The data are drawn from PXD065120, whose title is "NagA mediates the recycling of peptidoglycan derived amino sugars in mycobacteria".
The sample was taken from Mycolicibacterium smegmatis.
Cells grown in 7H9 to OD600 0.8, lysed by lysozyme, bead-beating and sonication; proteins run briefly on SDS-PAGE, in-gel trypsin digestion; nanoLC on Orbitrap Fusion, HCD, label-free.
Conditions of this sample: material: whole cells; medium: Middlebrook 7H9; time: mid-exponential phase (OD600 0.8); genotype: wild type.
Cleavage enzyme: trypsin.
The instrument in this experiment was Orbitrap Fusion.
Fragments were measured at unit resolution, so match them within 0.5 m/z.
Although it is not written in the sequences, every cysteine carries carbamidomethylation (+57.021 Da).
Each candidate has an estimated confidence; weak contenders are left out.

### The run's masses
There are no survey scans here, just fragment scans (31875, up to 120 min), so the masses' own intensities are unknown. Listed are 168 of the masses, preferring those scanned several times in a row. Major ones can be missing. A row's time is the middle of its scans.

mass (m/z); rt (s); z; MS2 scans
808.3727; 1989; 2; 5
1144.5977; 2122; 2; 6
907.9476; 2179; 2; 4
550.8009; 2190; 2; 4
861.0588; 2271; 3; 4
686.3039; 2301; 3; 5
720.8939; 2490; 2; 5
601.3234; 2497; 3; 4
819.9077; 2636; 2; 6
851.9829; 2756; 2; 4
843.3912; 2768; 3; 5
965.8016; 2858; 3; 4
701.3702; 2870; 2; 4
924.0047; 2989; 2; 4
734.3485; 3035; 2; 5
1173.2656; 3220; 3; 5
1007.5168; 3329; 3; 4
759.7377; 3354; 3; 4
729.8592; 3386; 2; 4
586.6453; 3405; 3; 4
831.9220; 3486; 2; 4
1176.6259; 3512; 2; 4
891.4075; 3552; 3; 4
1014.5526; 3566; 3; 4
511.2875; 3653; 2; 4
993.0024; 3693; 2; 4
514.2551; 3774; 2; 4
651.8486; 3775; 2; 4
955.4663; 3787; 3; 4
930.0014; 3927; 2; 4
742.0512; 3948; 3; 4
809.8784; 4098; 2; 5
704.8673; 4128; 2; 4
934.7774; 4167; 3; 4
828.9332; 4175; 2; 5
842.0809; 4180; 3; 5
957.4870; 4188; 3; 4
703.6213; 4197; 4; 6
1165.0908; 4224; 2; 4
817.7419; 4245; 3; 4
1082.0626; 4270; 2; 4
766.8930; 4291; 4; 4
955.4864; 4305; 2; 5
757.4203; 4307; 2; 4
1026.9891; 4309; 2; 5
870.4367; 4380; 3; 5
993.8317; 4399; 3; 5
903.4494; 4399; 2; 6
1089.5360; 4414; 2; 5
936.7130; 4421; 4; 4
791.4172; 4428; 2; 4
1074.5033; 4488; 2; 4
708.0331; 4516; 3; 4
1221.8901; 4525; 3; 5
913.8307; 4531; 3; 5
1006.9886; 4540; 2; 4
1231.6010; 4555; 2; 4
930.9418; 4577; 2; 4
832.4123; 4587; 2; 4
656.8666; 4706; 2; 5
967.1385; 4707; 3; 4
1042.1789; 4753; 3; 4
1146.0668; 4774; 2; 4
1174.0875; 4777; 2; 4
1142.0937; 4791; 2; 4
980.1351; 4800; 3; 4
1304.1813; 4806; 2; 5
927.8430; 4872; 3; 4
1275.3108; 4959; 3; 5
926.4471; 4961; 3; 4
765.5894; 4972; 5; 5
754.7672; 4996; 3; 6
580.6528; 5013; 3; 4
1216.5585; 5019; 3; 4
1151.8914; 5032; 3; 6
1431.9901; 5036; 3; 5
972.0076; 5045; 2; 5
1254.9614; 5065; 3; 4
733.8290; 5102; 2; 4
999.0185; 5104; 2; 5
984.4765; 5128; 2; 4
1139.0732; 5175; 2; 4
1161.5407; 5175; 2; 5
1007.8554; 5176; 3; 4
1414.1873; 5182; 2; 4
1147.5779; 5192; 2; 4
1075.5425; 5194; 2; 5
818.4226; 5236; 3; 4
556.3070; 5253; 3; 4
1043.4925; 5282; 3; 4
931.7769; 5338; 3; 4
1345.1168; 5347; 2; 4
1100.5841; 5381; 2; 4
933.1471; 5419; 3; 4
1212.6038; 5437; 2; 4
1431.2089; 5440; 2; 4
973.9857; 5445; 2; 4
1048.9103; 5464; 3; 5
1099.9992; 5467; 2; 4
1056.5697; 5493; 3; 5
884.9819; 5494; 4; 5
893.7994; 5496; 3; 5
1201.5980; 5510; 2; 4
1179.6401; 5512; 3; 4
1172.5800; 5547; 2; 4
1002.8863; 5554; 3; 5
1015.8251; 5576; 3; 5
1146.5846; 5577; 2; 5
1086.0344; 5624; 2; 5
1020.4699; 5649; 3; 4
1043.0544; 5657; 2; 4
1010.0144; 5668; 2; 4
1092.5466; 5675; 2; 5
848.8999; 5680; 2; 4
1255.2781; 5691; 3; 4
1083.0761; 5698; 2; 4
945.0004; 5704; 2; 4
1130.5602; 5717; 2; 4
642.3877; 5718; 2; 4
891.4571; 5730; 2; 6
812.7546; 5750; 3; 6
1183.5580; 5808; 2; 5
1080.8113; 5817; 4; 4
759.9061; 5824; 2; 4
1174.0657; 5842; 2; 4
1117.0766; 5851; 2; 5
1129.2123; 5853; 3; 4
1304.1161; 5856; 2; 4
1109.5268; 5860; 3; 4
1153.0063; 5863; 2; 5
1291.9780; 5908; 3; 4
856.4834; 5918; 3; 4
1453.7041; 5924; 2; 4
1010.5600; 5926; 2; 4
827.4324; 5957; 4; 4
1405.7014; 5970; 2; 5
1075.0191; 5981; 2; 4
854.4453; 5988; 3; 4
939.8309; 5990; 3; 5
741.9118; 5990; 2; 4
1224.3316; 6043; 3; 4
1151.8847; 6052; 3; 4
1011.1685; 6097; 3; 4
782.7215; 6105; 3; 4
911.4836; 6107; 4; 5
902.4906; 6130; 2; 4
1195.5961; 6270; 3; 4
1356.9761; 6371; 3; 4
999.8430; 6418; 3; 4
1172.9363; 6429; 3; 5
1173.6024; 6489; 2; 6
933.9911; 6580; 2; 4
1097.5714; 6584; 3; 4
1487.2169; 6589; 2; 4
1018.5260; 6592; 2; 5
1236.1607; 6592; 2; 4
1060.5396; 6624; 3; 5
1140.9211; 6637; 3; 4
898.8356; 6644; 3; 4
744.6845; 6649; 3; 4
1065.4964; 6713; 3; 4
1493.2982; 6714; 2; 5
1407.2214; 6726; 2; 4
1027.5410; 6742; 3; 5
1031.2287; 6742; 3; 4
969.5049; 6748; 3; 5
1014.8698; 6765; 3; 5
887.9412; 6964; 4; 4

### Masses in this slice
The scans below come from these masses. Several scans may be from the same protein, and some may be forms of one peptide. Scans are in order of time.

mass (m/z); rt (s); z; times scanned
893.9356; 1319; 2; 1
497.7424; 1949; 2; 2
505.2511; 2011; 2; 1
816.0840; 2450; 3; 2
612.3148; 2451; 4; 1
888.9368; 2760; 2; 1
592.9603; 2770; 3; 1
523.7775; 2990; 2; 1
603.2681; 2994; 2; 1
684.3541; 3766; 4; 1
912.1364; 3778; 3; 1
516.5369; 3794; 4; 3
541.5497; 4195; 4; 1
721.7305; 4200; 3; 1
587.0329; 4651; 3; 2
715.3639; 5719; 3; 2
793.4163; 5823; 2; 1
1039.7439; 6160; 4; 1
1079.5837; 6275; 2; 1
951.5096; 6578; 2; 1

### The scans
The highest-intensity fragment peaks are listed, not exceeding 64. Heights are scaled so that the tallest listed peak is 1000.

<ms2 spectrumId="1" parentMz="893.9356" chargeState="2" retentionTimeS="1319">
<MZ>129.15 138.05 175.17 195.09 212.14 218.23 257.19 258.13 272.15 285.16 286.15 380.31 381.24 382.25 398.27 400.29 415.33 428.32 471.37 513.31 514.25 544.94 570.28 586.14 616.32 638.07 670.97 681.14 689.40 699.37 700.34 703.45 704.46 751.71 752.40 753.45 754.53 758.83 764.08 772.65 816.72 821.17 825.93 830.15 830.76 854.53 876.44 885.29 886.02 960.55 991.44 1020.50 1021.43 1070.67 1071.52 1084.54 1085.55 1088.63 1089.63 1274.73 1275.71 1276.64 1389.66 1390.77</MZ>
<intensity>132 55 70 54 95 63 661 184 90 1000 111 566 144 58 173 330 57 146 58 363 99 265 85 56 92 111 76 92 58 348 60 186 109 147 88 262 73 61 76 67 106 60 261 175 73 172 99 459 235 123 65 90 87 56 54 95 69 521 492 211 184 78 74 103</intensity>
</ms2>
Proposed peptide: HFLDGEPHTHTDRPK - secure
Matched peaks:
129.15	y1-H2O
257.19	a2
285.16	b2
380.31	b3-H2O
381.24	b3-H2O M+1
398.27	b3
400.29	y3
513.31	b4
514.25	b4 M+1
544.94	y9(2+)
570.28	b5
616.32	y5
638.07	y11(2+)
699.37	b6
700.34	b6 M+1
753.45	y6
754.53	y6 M+1
854.53	y7
885.29	p-H2O(2+)
991.44	y8
1070.67	y9-H2O
1088.63	y9
1274.73	y11
1275.71	y11 M+1
1389.66	y12

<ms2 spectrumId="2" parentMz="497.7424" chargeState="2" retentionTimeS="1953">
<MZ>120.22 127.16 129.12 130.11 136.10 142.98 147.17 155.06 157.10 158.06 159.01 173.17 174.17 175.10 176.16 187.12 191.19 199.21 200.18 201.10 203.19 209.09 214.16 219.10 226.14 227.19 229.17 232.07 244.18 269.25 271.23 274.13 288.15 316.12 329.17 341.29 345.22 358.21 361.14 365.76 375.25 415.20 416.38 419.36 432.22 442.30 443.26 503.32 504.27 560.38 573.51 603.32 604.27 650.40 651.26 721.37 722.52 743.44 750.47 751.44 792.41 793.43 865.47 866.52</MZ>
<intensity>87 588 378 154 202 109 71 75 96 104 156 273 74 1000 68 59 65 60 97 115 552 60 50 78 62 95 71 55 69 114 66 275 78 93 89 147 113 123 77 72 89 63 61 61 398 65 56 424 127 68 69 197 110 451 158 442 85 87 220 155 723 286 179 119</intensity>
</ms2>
Proposed peptide: AMAAFAGAER - secure
Matched peaks:
120.22	imm F
157.10	y1-H2O
158.06	y1-NH3
175.10	y1 or a2
203.19	b2
274.13	b3
345.22	b4
358.21	y3-NH3
361.14	y7(2+)
375.25	y3
415.20	y4-NH3
432.22	y4
503.32	y5
504.27	y5 M+1
650.40	y6
651.26	y6 M+1
721.37	y7
722.52	y7 M+1
792.41	y8
793.43	y8 M+1

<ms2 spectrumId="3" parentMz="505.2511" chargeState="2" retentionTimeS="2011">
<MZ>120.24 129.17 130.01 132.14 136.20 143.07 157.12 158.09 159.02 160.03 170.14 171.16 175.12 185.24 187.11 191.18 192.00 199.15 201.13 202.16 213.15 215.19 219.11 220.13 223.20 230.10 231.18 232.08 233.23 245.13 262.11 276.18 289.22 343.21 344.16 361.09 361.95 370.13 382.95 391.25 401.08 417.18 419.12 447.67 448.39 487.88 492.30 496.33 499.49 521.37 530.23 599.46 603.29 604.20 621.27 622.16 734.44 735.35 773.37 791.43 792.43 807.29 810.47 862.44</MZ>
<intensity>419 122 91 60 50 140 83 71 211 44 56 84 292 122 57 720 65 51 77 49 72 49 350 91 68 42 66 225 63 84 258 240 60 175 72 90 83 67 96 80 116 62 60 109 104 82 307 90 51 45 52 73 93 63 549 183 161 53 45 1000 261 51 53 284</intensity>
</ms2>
Proposed peptide: FAGLETESR - secure
Matched peaks:
157.12	y1-H2O
175.12	y1
191.18	a2
201.13	b2-H2O
219.11	b2
245.13	y2-NH3
262.11	y2
276.18	b3
391.25	y3
492.30	y4
496.33	p-H2O(2+)
603.29	y5-H2O
621.27	y5
622.16	y5 M+1
734.44	y6
735.35	y6 M+1
773.37	y7-H2O
791.43	y7
792.43	y7 M+1
862.44	y8

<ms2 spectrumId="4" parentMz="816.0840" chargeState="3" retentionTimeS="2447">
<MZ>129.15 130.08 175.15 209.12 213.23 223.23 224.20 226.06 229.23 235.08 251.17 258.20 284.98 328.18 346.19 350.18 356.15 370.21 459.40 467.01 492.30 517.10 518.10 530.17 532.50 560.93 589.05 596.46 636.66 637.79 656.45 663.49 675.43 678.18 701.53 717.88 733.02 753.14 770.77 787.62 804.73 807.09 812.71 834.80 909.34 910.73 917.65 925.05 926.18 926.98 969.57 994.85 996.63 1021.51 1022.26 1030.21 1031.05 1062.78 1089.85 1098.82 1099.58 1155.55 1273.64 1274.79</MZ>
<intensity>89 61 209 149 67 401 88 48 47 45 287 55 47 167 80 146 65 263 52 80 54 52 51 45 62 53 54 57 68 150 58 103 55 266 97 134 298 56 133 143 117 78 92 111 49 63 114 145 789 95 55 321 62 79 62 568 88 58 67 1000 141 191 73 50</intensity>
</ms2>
Proposed peptide: HIHAHPELGRQEFATTEFVAR - probable
Matched peaks:
175.15	y1
223.23	a2
251.17	b2
328.18	y3-NH3
370.21	b3-H2O
492.30	y4
596.46	b5
663.49	y17(3+)
675.43	b6-H2O
701.53	b18(3+)
733.02	y19(3+)
770.77	y20(3+)
812.71	b14(2+)
926.18	y16(2+)
994.85	y17(2+)
1030.21	y18(2+)
1098.82	y19(2+)
1155.55	y20(2+)

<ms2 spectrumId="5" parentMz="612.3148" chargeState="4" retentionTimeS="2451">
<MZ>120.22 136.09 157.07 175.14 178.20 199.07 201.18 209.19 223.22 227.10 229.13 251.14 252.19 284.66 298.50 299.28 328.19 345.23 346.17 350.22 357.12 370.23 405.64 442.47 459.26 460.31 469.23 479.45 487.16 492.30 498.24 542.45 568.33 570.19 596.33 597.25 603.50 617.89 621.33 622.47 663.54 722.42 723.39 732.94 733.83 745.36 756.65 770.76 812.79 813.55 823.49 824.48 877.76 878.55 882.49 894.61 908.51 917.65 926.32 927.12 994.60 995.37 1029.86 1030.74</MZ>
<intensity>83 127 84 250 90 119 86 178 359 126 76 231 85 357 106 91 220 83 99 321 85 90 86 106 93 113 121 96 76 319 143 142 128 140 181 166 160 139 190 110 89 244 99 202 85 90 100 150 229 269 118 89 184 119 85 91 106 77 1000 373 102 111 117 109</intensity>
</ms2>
Same neutral mass as scan 4, at another charge and at about the same time. The peaks in common include that scan's b2, b5, y1, y4, y16(2+) and y17(2+).
Proposed peptide: HIHAHPELGRQEFATTEFVAR - secure
Matched peaks:
120.22	imm F
175.14	y1
223.22	a2
229.13	y2-NH3
251.14	b2
328.19	y3-NH3
345.23	y3
370.23	b3-H2O
459.26	b4
492.30	y4
568.33	a5
596.33	b5
621.33	y5
722.42	y6
723.39	y6 M+1
756.65	y13(2+)
812.79	y14(2+) or b14(2+)
823.49	y7
877.76	y15(2+)
894.61	y8
926.32	y16(2+)
994.60	y17(2+)

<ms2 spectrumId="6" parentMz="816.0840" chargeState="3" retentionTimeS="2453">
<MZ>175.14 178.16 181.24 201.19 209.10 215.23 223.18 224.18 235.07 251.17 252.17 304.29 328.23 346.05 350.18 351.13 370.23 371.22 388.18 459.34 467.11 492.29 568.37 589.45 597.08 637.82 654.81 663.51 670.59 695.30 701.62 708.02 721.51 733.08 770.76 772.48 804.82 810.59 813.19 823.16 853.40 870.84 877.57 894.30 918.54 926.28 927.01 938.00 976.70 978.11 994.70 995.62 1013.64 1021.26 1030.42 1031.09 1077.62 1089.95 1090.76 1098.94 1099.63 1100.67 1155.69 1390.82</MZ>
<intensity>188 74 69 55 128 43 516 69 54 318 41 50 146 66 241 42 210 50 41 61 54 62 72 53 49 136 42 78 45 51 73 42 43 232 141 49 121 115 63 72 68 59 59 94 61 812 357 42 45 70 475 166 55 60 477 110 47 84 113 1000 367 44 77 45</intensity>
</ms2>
The same precursor as scan 4 and at about the same time. The peaks in common include that scan's y1, y4, y16(2+), y17(2+), y18(2+), y19(2+), y19(3+) and y20(3+).
Proposed peptide: HIHAHPELGRQEFATTEFVAR - secure
Matched peaks:
175.14	y1
223.18	a2
251.17	b2
328.23	y3-NH3
370.23	b3-H2O
371.22	b3-H2O M+1
388.18	b3
459.34	b4
492.29	y4
568.37	a5
733.08	y19(3+)
770.76	y20(3+)
813.19	y14(2+)
894.30	y8
926.28	y16(2+)
978.11	b17(2+)
994.70	y17(2+)
1030.42	y18(2+)
1089.95	y19-H2O(2+) or y19-NH3(2+)
1098.94	y19(2+)

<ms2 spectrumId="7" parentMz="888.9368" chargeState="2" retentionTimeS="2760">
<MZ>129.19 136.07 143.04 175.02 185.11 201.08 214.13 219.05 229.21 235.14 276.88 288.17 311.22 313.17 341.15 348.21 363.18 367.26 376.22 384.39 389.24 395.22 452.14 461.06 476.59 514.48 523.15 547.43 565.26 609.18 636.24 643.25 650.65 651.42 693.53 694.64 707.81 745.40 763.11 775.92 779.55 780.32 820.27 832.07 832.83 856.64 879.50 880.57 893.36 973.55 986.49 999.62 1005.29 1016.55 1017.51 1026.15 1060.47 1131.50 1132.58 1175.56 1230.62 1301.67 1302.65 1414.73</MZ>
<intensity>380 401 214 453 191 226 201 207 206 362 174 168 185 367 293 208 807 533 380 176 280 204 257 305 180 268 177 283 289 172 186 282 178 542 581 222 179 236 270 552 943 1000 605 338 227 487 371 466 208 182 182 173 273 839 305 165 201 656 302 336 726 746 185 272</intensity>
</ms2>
Proposed peptide: YAQLAVDHADQLGGYR - secure
Matched peaks:
175.02	y1
235.14	b2
363.18	b3
395.22	y3
452.14	y4
547.43	b5
565.26	y5
651.42	y12(2+)
693.53	y6
694.64	y6 M+1
707.81	y13(2+)
763.11	y14-H2O(2+)
879.50	y8
1016.55	y9
1017.51	y9 M+1
1131.50	y10
1132.58	y10 M+1
1230.62	y11
1301.67	y12
1302.65	y12 M+1
1414.73	y13

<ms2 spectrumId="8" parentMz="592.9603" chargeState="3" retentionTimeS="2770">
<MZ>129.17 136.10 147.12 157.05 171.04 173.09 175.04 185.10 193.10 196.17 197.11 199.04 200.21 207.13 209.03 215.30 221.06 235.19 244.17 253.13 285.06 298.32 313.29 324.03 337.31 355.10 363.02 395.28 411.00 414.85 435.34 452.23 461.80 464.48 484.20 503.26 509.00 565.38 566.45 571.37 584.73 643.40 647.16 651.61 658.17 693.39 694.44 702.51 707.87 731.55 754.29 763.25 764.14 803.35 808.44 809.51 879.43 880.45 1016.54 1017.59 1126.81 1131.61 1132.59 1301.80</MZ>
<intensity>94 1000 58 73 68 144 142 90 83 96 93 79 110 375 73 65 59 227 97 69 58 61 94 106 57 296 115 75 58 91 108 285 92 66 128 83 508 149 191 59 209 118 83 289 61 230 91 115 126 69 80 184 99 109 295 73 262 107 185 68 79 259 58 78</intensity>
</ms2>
Same neutral mass as scan 7, in a different charge state and at about the same time. Shared peaks include that scan's y5, y6, y8, y9, y10, y12, y12(2+) and y13(2+).
Proposed peptide: YAQLAVDHADQLGGYR - secure
Matched peaks:
136.10	imm Y
157.05	y1-H2O
175.04	y1
207.13	a2
235.19	b2
395.28	y3
411.00	y11(3+)
452.23	y4
509.00	y9(2+)
565.38	y5
566.45	y10(2+)
651.61	y12(2+)
693.39	y6
694.44	y6 M+1
707.87	y13(2+)
808.44	y7
809.51	y7 M+1
879.43	y8
880.45	y8 M+1
1016.54	y9
1017.59	y9 M+1
1131.61	y10
1132.59	y10 M+1
1301.80	y12

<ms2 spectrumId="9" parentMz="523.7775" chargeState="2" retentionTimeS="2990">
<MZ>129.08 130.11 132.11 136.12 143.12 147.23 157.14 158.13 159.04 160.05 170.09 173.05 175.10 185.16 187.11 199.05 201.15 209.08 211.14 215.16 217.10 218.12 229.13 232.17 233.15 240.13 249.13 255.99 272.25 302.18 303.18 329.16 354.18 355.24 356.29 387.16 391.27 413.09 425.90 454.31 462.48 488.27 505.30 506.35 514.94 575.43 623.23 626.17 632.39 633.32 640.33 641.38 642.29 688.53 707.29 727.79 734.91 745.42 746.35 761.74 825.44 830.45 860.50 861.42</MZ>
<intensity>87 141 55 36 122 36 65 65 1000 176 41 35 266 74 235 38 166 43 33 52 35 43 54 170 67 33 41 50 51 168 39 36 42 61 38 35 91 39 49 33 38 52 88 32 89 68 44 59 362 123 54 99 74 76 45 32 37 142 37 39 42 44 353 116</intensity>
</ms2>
Proposed peptide: SVDLGAITDR - secure
Matched peaks:
157.14	y1-H2O
159.04	a2
175.10	y1
187.11	b2
302.18	b3
391.27	y3
454.31	b5-H2O
514.94	p-H2O(2+)
575.43	y5
632.39	y6
633.32	y6 M+1
745.42	y7
746.35	y7 M+1
860.50	y8
861.42	y8 M+1

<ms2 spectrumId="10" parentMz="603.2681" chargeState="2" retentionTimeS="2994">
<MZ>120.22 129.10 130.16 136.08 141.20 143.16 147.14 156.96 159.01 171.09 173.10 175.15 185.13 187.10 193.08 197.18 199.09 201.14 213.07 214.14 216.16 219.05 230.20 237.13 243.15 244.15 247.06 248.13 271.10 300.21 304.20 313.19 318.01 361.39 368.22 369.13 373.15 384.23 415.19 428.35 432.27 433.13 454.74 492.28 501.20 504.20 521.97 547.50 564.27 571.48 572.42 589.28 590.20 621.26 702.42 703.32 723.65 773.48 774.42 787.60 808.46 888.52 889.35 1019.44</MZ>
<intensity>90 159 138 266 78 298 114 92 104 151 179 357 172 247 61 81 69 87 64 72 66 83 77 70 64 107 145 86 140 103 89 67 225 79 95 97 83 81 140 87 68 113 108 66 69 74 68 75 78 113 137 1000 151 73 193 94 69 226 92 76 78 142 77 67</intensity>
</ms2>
Proposed peptide: ADMDALPMADR - secure
Matched peaks:
159.01	a2
175.15	y1
187.10	b2
300.21	b3-H2O
318.01	b3
361.39	y3
415.19	b4-H2O
433.13	b4
492.28	y4
504.20	b5
589.28	y5
590.20	y5 M+1
702.42	y6
703.32	y6 M+1
773.48	y7
774.42	y7 M+1
888.52	y8
889.35	y8 M+1
1019.44	y9

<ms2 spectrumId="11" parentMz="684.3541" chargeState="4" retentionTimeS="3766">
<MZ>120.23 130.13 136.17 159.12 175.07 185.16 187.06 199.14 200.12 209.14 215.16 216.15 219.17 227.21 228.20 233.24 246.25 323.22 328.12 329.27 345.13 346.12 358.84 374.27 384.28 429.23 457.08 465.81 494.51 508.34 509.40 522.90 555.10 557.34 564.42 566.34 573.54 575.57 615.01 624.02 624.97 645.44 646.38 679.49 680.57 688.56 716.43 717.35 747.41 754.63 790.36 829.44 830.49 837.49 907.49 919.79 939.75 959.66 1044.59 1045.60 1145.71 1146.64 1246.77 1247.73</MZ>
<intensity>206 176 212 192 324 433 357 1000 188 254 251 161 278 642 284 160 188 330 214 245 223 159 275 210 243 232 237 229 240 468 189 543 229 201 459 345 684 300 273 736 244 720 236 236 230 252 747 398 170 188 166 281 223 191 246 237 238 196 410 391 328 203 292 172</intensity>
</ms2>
Proposed peptide: LLFVHAHPDDETLTTGGTIAHYVAR - secure
Matched peaks:
120.23	imm F
136.17	imm Y
175.07	y1
199.14	a2
209.14	b2-H2O
227.21	b2
246.25	y2
323.22	y5(2+)
345.13	y3
358.84	y6(2+)
374.27	b3
465.81	y8(2+)
494.51	y9(2+)
508.34	y4
509.40	y4 M+1
522.90	y10(2+)
573.54	b10(2+) or y11(2+)
615.01	y12-H2O(2+)
624.02	y12(2+)
645.44	y5
646.38	y5 M+1
679.49	b12-H2O(2+) or y19-H2O(3+)
688.56	b12(2+)
716.43	y6
717.35	y6 M+1
829.44	y7
1044.59	y10
1145.71	y11 or b10
1246.77	y12
1247.73	y12 M+1

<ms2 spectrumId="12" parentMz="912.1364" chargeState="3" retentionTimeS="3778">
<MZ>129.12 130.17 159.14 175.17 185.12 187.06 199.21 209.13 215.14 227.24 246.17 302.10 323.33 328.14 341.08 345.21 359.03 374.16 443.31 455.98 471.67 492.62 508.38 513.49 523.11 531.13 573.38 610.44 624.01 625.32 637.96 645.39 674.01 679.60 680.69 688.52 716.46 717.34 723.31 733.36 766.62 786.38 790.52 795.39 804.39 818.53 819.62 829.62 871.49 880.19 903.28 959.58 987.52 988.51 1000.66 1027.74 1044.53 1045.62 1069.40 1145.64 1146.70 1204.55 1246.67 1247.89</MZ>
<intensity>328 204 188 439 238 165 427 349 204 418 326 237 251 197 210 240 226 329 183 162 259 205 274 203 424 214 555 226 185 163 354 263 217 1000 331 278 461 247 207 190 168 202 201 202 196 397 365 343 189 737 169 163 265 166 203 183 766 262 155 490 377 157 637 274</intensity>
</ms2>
Same neutral mass as scan 11, in a different charge state and at about the same time. Shared peaks include that scan's y5(2+), y6, y6(2+), y7, y10, y10(2+), y12 and y12(2+).
Proposed peptide: LLFVHAHPDDETLTTGGTIAHYVAR - secure
Matched peaks:
175.17	y1
199.21	a2
227.24	b2
246.17	y2
323.33	y5(2+)
345.21	y3
359.03	y6(2+)
374.16	b3
508.38	y4
523.11	y10(2+)
573.38	b10(2+) or y11(2+)
610.44	b5
624.01	y12(2+)
637.96	b11(2+)
645.39	y5
674.01	b19(3+)
679.60	b12-H2O(2+) or y19-H2O(3+)
688.52	b12(2+)
716.46	y6
717.34	y6 M+1
790.52	a7
795.39	y15(2+) or b14(2+)
818.53	b7
829.62	y7
903.28	b17(2+)
987.52	y9
988.51	y9 M+1
1027.74	y19(2+)
1044.53	y10
1145.64	y11 or b10
1246.67	y12

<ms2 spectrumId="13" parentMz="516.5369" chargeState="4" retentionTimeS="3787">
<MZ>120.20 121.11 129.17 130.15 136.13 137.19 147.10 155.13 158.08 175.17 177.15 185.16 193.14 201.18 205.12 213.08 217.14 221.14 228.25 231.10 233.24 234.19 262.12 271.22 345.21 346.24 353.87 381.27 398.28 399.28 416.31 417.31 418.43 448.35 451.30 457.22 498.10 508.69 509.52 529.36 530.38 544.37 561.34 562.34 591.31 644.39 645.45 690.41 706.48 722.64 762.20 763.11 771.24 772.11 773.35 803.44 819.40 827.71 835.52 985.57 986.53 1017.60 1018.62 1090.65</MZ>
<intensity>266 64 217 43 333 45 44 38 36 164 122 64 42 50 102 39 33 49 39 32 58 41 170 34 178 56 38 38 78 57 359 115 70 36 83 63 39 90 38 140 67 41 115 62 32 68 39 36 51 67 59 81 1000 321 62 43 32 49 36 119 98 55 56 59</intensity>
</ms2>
Proposed peptide: FGGFIPGIRPGKPTADYLR as its M+1 isotope - probable
Matched peaks:
120.20	imm F
136.13	imm Y
158.08	y1-NH3
175.17	y1
177.15	a2
205.12	b2
262.12	b3
271.22	y2-NH3
451.30	y3
508.69	y14-H2O(3+) or y14-NH3(3+)
722.64	y13(2+)
771.24	y14(2+)
827.71	y15(2+)
835.52	y7

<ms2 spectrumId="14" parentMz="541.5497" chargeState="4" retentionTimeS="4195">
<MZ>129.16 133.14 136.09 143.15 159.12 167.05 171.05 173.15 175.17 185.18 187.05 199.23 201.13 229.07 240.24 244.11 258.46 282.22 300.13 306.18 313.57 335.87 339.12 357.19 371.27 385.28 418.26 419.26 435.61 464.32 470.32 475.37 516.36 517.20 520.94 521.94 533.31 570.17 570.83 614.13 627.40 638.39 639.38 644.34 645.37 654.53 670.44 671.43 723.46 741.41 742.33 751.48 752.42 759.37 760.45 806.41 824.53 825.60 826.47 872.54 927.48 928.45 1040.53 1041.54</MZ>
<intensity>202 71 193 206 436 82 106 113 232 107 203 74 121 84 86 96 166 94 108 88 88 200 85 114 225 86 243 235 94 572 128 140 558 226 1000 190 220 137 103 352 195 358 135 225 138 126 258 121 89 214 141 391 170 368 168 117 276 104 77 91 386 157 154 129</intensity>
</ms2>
Proposed peptide: LKDLPSLGISVLGEAHDTAAR - secure
Matched peaks:
159.12	y3(2+)
175.17	y1
335.87	y6(2+)
357.19	b3
371.27	y7(2+)
418.26	y4
464.32	y9(2+)
470.32	b4
520.94	y10(2+)
533.31	y5
614.13	y12(2+)
638.39	b13-H2O(2+)
654.53	b6
670.44	y6 or y13(2+)
741.41	y7
824.53	b8
825.60	b8 M+1
927.48	y9
928.45	y9 M+1
1040.53	y10
1041.54	y10 M+1

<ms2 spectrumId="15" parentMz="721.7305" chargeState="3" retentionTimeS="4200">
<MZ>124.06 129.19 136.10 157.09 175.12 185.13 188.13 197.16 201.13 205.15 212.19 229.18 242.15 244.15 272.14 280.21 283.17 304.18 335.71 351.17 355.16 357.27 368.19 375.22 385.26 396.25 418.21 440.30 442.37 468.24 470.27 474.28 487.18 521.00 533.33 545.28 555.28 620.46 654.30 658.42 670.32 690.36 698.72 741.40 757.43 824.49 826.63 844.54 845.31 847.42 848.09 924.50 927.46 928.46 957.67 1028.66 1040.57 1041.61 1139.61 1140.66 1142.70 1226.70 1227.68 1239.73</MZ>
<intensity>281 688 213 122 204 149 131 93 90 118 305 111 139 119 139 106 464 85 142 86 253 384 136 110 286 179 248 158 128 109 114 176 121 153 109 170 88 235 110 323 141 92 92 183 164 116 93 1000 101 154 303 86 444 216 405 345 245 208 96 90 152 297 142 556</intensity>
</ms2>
Same neutral mass as scan 14, at another charge and at about the same time. Recurring here: that scan's y1, y4, y5, y6(2+), y7, y9, y10 and y10(2+).
Proposed peptide: LKDLPSLGISVLGEAHDTAAR - secure
Matched peaks:
175.12	y1
229.18	y2-NH3
242.15	b2
335.71	y6(2+)
357.27	b3
418.21	y4
442.37	a4
470.27	b4
521.00	y10(2+)
533.33	y5
654.30	b6
670.32	y6
741.40	y7
824.49	b8
847.42	y17(2+)
927.46	y9
928.46	y9 M+1
1040.57	y10
1139.61	y11
1226.70	y12
1227.68	y12 M+1

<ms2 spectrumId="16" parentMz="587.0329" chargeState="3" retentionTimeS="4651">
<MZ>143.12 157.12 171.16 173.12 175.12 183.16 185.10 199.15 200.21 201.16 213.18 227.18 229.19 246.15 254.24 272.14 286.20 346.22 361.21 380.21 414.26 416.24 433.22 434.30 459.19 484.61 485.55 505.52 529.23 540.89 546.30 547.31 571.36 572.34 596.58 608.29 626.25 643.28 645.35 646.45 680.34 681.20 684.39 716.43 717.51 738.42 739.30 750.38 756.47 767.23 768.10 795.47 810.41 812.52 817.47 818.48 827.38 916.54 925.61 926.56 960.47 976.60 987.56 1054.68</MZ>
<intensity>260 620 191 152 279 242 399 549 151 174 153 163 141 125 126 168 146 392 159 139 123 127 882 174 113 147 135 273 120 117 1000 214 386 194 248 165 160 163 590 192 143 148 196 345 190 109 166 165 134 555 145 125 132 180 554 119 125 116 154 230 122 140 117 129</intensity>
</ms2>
Proposed peptide: LIVELHELKLPIVSR - secure
Matched peaks:
157.12	y1-H2O
175.12	y1
199.15	a2
227.18	b2
286.20	y5(2+)
361.21	y3
529.23	b14(3+) or b9-H2O(2+)
571.36	y5
572.34	y5 M+1
596.58	y10(2+)
684.39	y6
767.23	y13(2+)
812.52	y7
925.61	y8
1054.68	y9

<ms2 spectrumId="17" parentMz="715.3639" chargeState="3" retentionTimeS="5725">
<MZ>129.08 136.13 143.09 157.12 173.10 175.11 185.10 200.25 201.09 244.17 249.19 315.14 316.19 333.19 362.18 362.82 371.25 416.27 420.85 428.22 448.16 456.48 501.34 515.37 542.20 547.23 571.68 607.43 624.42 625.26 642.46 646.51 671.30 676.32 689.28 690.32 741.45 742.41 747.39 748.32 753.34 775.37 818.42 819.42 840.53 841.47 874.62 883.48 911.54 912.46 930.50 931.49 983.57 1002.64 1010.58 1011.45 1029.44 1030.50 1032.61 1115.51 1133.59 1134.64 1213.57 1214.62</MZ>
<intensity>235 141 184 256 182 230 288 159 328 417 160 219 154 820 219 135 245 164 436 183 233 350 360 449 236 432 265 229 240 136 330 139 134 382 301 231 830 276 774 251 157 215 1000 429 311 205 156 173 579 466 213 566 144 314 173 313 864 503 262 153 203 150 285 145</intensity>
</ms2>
Proposed peptide: EAFGHFPSGVIAIAAEVDGTR - secure
Matched peaks:
157.12	y1-H2O
173.10	a2
175.11	y1
201.09	b2
315.14	y3-H2O
333.19	y3
448.16	y4
515.37	b10(2+)
542.20	b5
547.23	y5
571.68	b11(2+)
607.43	b12(2+)
671.30	b6-H2O
676.32	y6
689.28	b6
747.39	y7
748.32	y7 M+1
818.42	y8
819.42	y8 M+1
930.50	b9
931.49	y9
1002.64	y10
1029.44	b10
1030.50	b10 M+1
1115.51	y11
1213.57	b12

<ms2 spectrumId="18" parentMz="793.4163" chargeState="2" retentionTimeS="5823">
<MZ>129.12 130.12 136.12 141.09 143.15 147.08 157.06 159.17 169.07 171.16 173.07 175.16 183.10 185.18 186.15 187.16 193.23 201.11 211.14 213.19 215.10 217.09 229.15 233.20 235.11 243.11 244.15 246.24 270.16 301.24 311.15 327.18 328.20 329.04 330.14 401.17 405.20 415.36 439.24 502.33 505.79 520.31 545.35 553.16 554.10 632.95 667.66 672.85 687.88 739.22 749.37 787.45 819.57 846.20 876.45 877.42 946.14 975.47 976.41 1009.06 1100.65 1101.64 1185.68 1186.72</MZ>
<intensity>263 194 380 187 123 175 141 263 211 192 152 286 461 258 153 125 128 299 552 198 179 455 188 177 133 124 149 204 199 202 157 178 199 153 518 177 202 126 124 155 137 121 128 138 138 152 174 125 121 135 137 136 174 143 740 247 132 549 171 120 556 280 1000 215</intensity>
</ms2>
Proposed peptide: TDLAPLVGADLDVMR - secure
Matched peaks:
175.16	y1
217.09	b2
330.14	b3
401.17	b4
405.20	y3
520.31	y4
749.37	b8-H2O
876.45	y8
877.42	y8 M+1
975.47	y9
976.41	y9 M+1
1185.68	y11
1186.72	y11 M+1

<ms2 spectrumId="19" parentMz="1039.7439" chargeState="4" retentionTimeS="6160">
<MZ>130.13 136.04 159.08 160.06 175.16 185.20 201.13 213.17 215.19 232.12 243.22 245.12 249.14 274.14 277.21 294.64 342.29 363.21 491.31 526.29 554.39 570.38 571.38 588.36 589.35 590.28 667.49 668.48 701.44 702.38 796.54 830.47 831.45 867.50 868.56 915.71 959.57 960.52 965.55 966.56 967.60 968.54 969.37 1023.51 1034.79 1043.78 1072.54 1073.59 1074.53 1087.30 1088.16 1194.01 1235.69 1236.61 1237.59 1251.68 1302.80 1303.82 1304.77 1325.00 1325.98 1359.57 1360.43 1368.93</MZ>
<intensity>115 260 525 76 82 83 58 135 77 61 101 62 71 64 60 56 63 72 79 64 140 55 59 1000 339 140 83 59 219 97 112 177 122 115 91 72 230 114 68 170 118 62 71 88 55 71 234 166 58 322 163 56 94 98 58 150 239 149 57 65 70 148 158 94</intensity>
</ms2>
Proposed peptide: MLTHAIEAVGPDVLANTHQSGGGEDFSWYLEEIPGAMGR - secure
Matched peaks:
136.04	imm Y
159.08	imm W
175.16	y1
215.19	y2-NH3
232.12	y2
245.12	b2
294.64	y6(2+)
363.21	y3
491.31	y5
526.29	a5
554.39	b5
570.38	y6-H2O
571.38	y6-NH3
588.36	y6
589.35	y6 M+1
667.49	b6
701.44	y7
702.38	y7 M+1
796.54	b7
830.47	y8
831.45	y8 M+1
867.50	b8
959.57	y9
960.52	y9 M+1
966.56	b9
967.60	b9 M+1
1023.51	b10
1043.78	b20(2+)
1235.69	y11 or b12

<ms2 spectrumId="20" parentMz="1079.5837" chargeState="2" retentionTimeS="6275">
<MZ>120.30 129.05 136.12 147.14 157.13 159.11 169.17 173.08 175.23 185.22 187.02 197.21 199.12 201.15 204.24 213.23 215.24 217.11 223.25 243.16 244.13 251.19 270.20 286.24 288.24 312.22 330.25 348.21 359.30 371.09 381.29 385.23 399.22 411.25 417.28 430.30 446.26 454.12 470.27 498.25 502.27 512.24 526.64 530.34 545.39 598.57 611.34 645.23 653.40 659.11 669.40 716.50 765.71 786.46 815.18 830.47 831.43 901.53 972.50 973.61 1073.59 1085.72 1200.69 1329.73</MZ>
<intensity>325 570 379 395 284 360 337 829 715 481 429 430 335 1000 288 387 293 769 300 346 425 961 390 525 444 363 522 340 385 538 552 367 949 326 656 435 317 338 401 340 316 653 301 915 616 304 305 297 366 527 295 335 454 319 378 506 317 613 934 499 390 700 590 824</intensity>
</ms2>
Proposed peptide: SISEIVSLEDIAAGIDKLER - secure
Matched peaks:
157.13	y1-H2O
173.08	a2
175.23	y1
201.15	b2
270.20	b3-H2O
288.24	b3
399.22	b4-H2O
417.28	y3 or b4
530.34	b5
545.39	y4
611.34	b6-H2O
716.50	b7
765.71	y14(2+)
815.18	y15(2+)
830.47	y7
831.43	y7 M+1
901.53	y8
972.50	y9
973.61	y9 M+1
1073.59	b10
1085.72	y10
1200.69	y11
1329.73	y12

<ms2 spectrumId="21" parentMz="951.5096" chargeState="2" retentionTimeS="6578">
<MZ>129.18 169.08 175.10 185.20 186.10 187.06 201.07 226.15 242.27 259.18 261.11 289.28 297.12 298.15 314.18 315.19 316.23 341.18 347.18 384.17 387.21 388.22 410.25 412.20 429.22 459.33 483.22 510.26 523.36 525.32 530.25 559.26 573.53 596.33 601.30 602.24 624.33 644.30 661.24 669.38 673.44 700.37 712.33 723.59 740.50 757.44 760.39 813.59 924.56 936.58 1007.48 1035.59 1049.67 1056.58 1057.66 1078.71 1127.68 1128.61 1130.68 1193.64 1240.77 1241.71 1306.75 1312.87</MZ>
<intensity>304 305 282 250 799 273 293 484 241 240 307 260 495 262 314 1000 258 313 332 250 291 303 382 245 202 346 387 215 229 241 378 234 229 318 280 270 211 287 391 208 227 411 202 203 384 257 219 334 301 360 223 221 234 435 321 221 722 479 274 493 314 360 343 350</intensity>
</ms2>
Proposed peptide: NAEFQALADQIVAAAVAAK as its M+1 isotope - probable
Matched peaks:
129.18	y1-H2O
169.08	b2-NH3
186.10	b2
201.07	y2-NH3
289.28	y3
297.12	b3-H2O
315.19	b3
388.22	y4
459.33	y5
530.25	y6
601.30	y7
644.30	b6-NH3
661.24	b6
700.37	y8
757.44	b7-NH3
813.59	y9
1056.58	y11
1057.66	y11 M+1
1127.68	y12
1128.61	y12 M+1
1240.77	y13

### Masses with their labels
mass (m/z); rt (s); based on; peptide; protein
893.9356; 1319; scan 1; HFLDGEPHTHTDRPK; ureG
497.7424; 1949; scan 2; AMAAFAGAER; Zinc-ribbon domain-containing protein (I7FL11)
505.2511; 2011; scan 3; FAGLETESR; NADH-fmn oxidoreductase (A0QPJ0)
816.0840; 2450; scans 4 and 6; HIHAHPELGRQEFATTEFVAR; Amidohydrolase (A0QT41)
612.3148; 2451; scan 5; HIHAHPELGRQEFATTEFVAR; Amidohydrolase (A0QT41)
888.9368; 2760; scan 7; YAQLAVDHADQLGGYR; mshB
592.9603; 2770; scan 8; YAQLAVDHADQLGGYR; mshB
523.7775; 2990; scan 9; SVDLGAITDR; Amidohydrolase (A0QT41)
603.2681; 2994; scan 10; ADMDALPMADR; Amidohydrolase (A0QT41)
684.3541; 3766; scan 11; LLFVHAHPDDETLTTGGTIAHYVAR; mshB
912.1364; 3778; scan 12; LLFVHAHPDDETLTTGGTIAHYVAR; mshB
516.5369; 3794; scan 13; FGGFIPGIRPGKPTADYLR as its M+1 isotope; secY
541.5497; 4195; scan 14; LKDLPSLGISVLGEAHDTAAR; NADH-fmn oxidoreductase (A0QPJ0)
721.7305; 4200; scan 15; LKDLPSLGISVLGEAHDTAAR; NADH-fmn oxidoreductase (A0QPJ0)
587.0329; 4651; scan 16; LIVELHELKLPIVSR; Zinc-ribbon domain-containing protein (I7FL11)
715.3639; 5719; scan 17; EAFGHFPSGVIAIAAEVDGTR; NADH-fmn oxidoreductase (A0QPJ0)
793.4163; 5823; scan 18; TDLAPLVGADLDVMR; ureG
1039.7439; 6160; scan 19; MLTHAIEAVGPDVLANTHQSGGGEDFSWYLEEIPGAMGR; Amidohydrolase (A0QT41)
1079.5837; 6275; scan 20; SISEIVSLEDIAAGIDKLER; Dehydrogenase (A0R2Z4)
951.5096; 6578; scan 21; NAEFQALADQIVAAAVAAK as its M+1 isotope; tsf

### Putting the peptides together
- Scans 1 and 18: 2 peptides of Urease accessory protein UreG (ureG, I7GA30). These scans cover residues 4-18 and 172-186 of its 228 residues.
- Scans 2 and 16: 2 peptides of Zinc-ribbon domain-containing protein (MSMEI_2944, I7FL11). These scans cover residues 97-106 and 111-125 of its 342 residues.
- Scans 3, 14, 15 and 17: 3 peptides of NADH-fmn oxidoreductase (MSMEG_0415, A0QPJ0). These scans cover residues 13-33, 65-85 and 95-103 of its 161 residues.
- Scans 4, 5, 6, 9, 10 and 19: 4 peptides of Amidohydrolase (MSMEG_1703, A0QT41). These scans cover residues 2-11, 26-46, 80-90 and 311-349 of its 390 residues.
- Scans 7, 8, 11 and 12: 2 peptides of 1D-myo-inositol 2-acetamido-2-deoxy-alpha-D-glucopyranoside deacetylase (mshB, A0R2I7). These scans cover residues 9-33 and 55-70 of its 290 residues.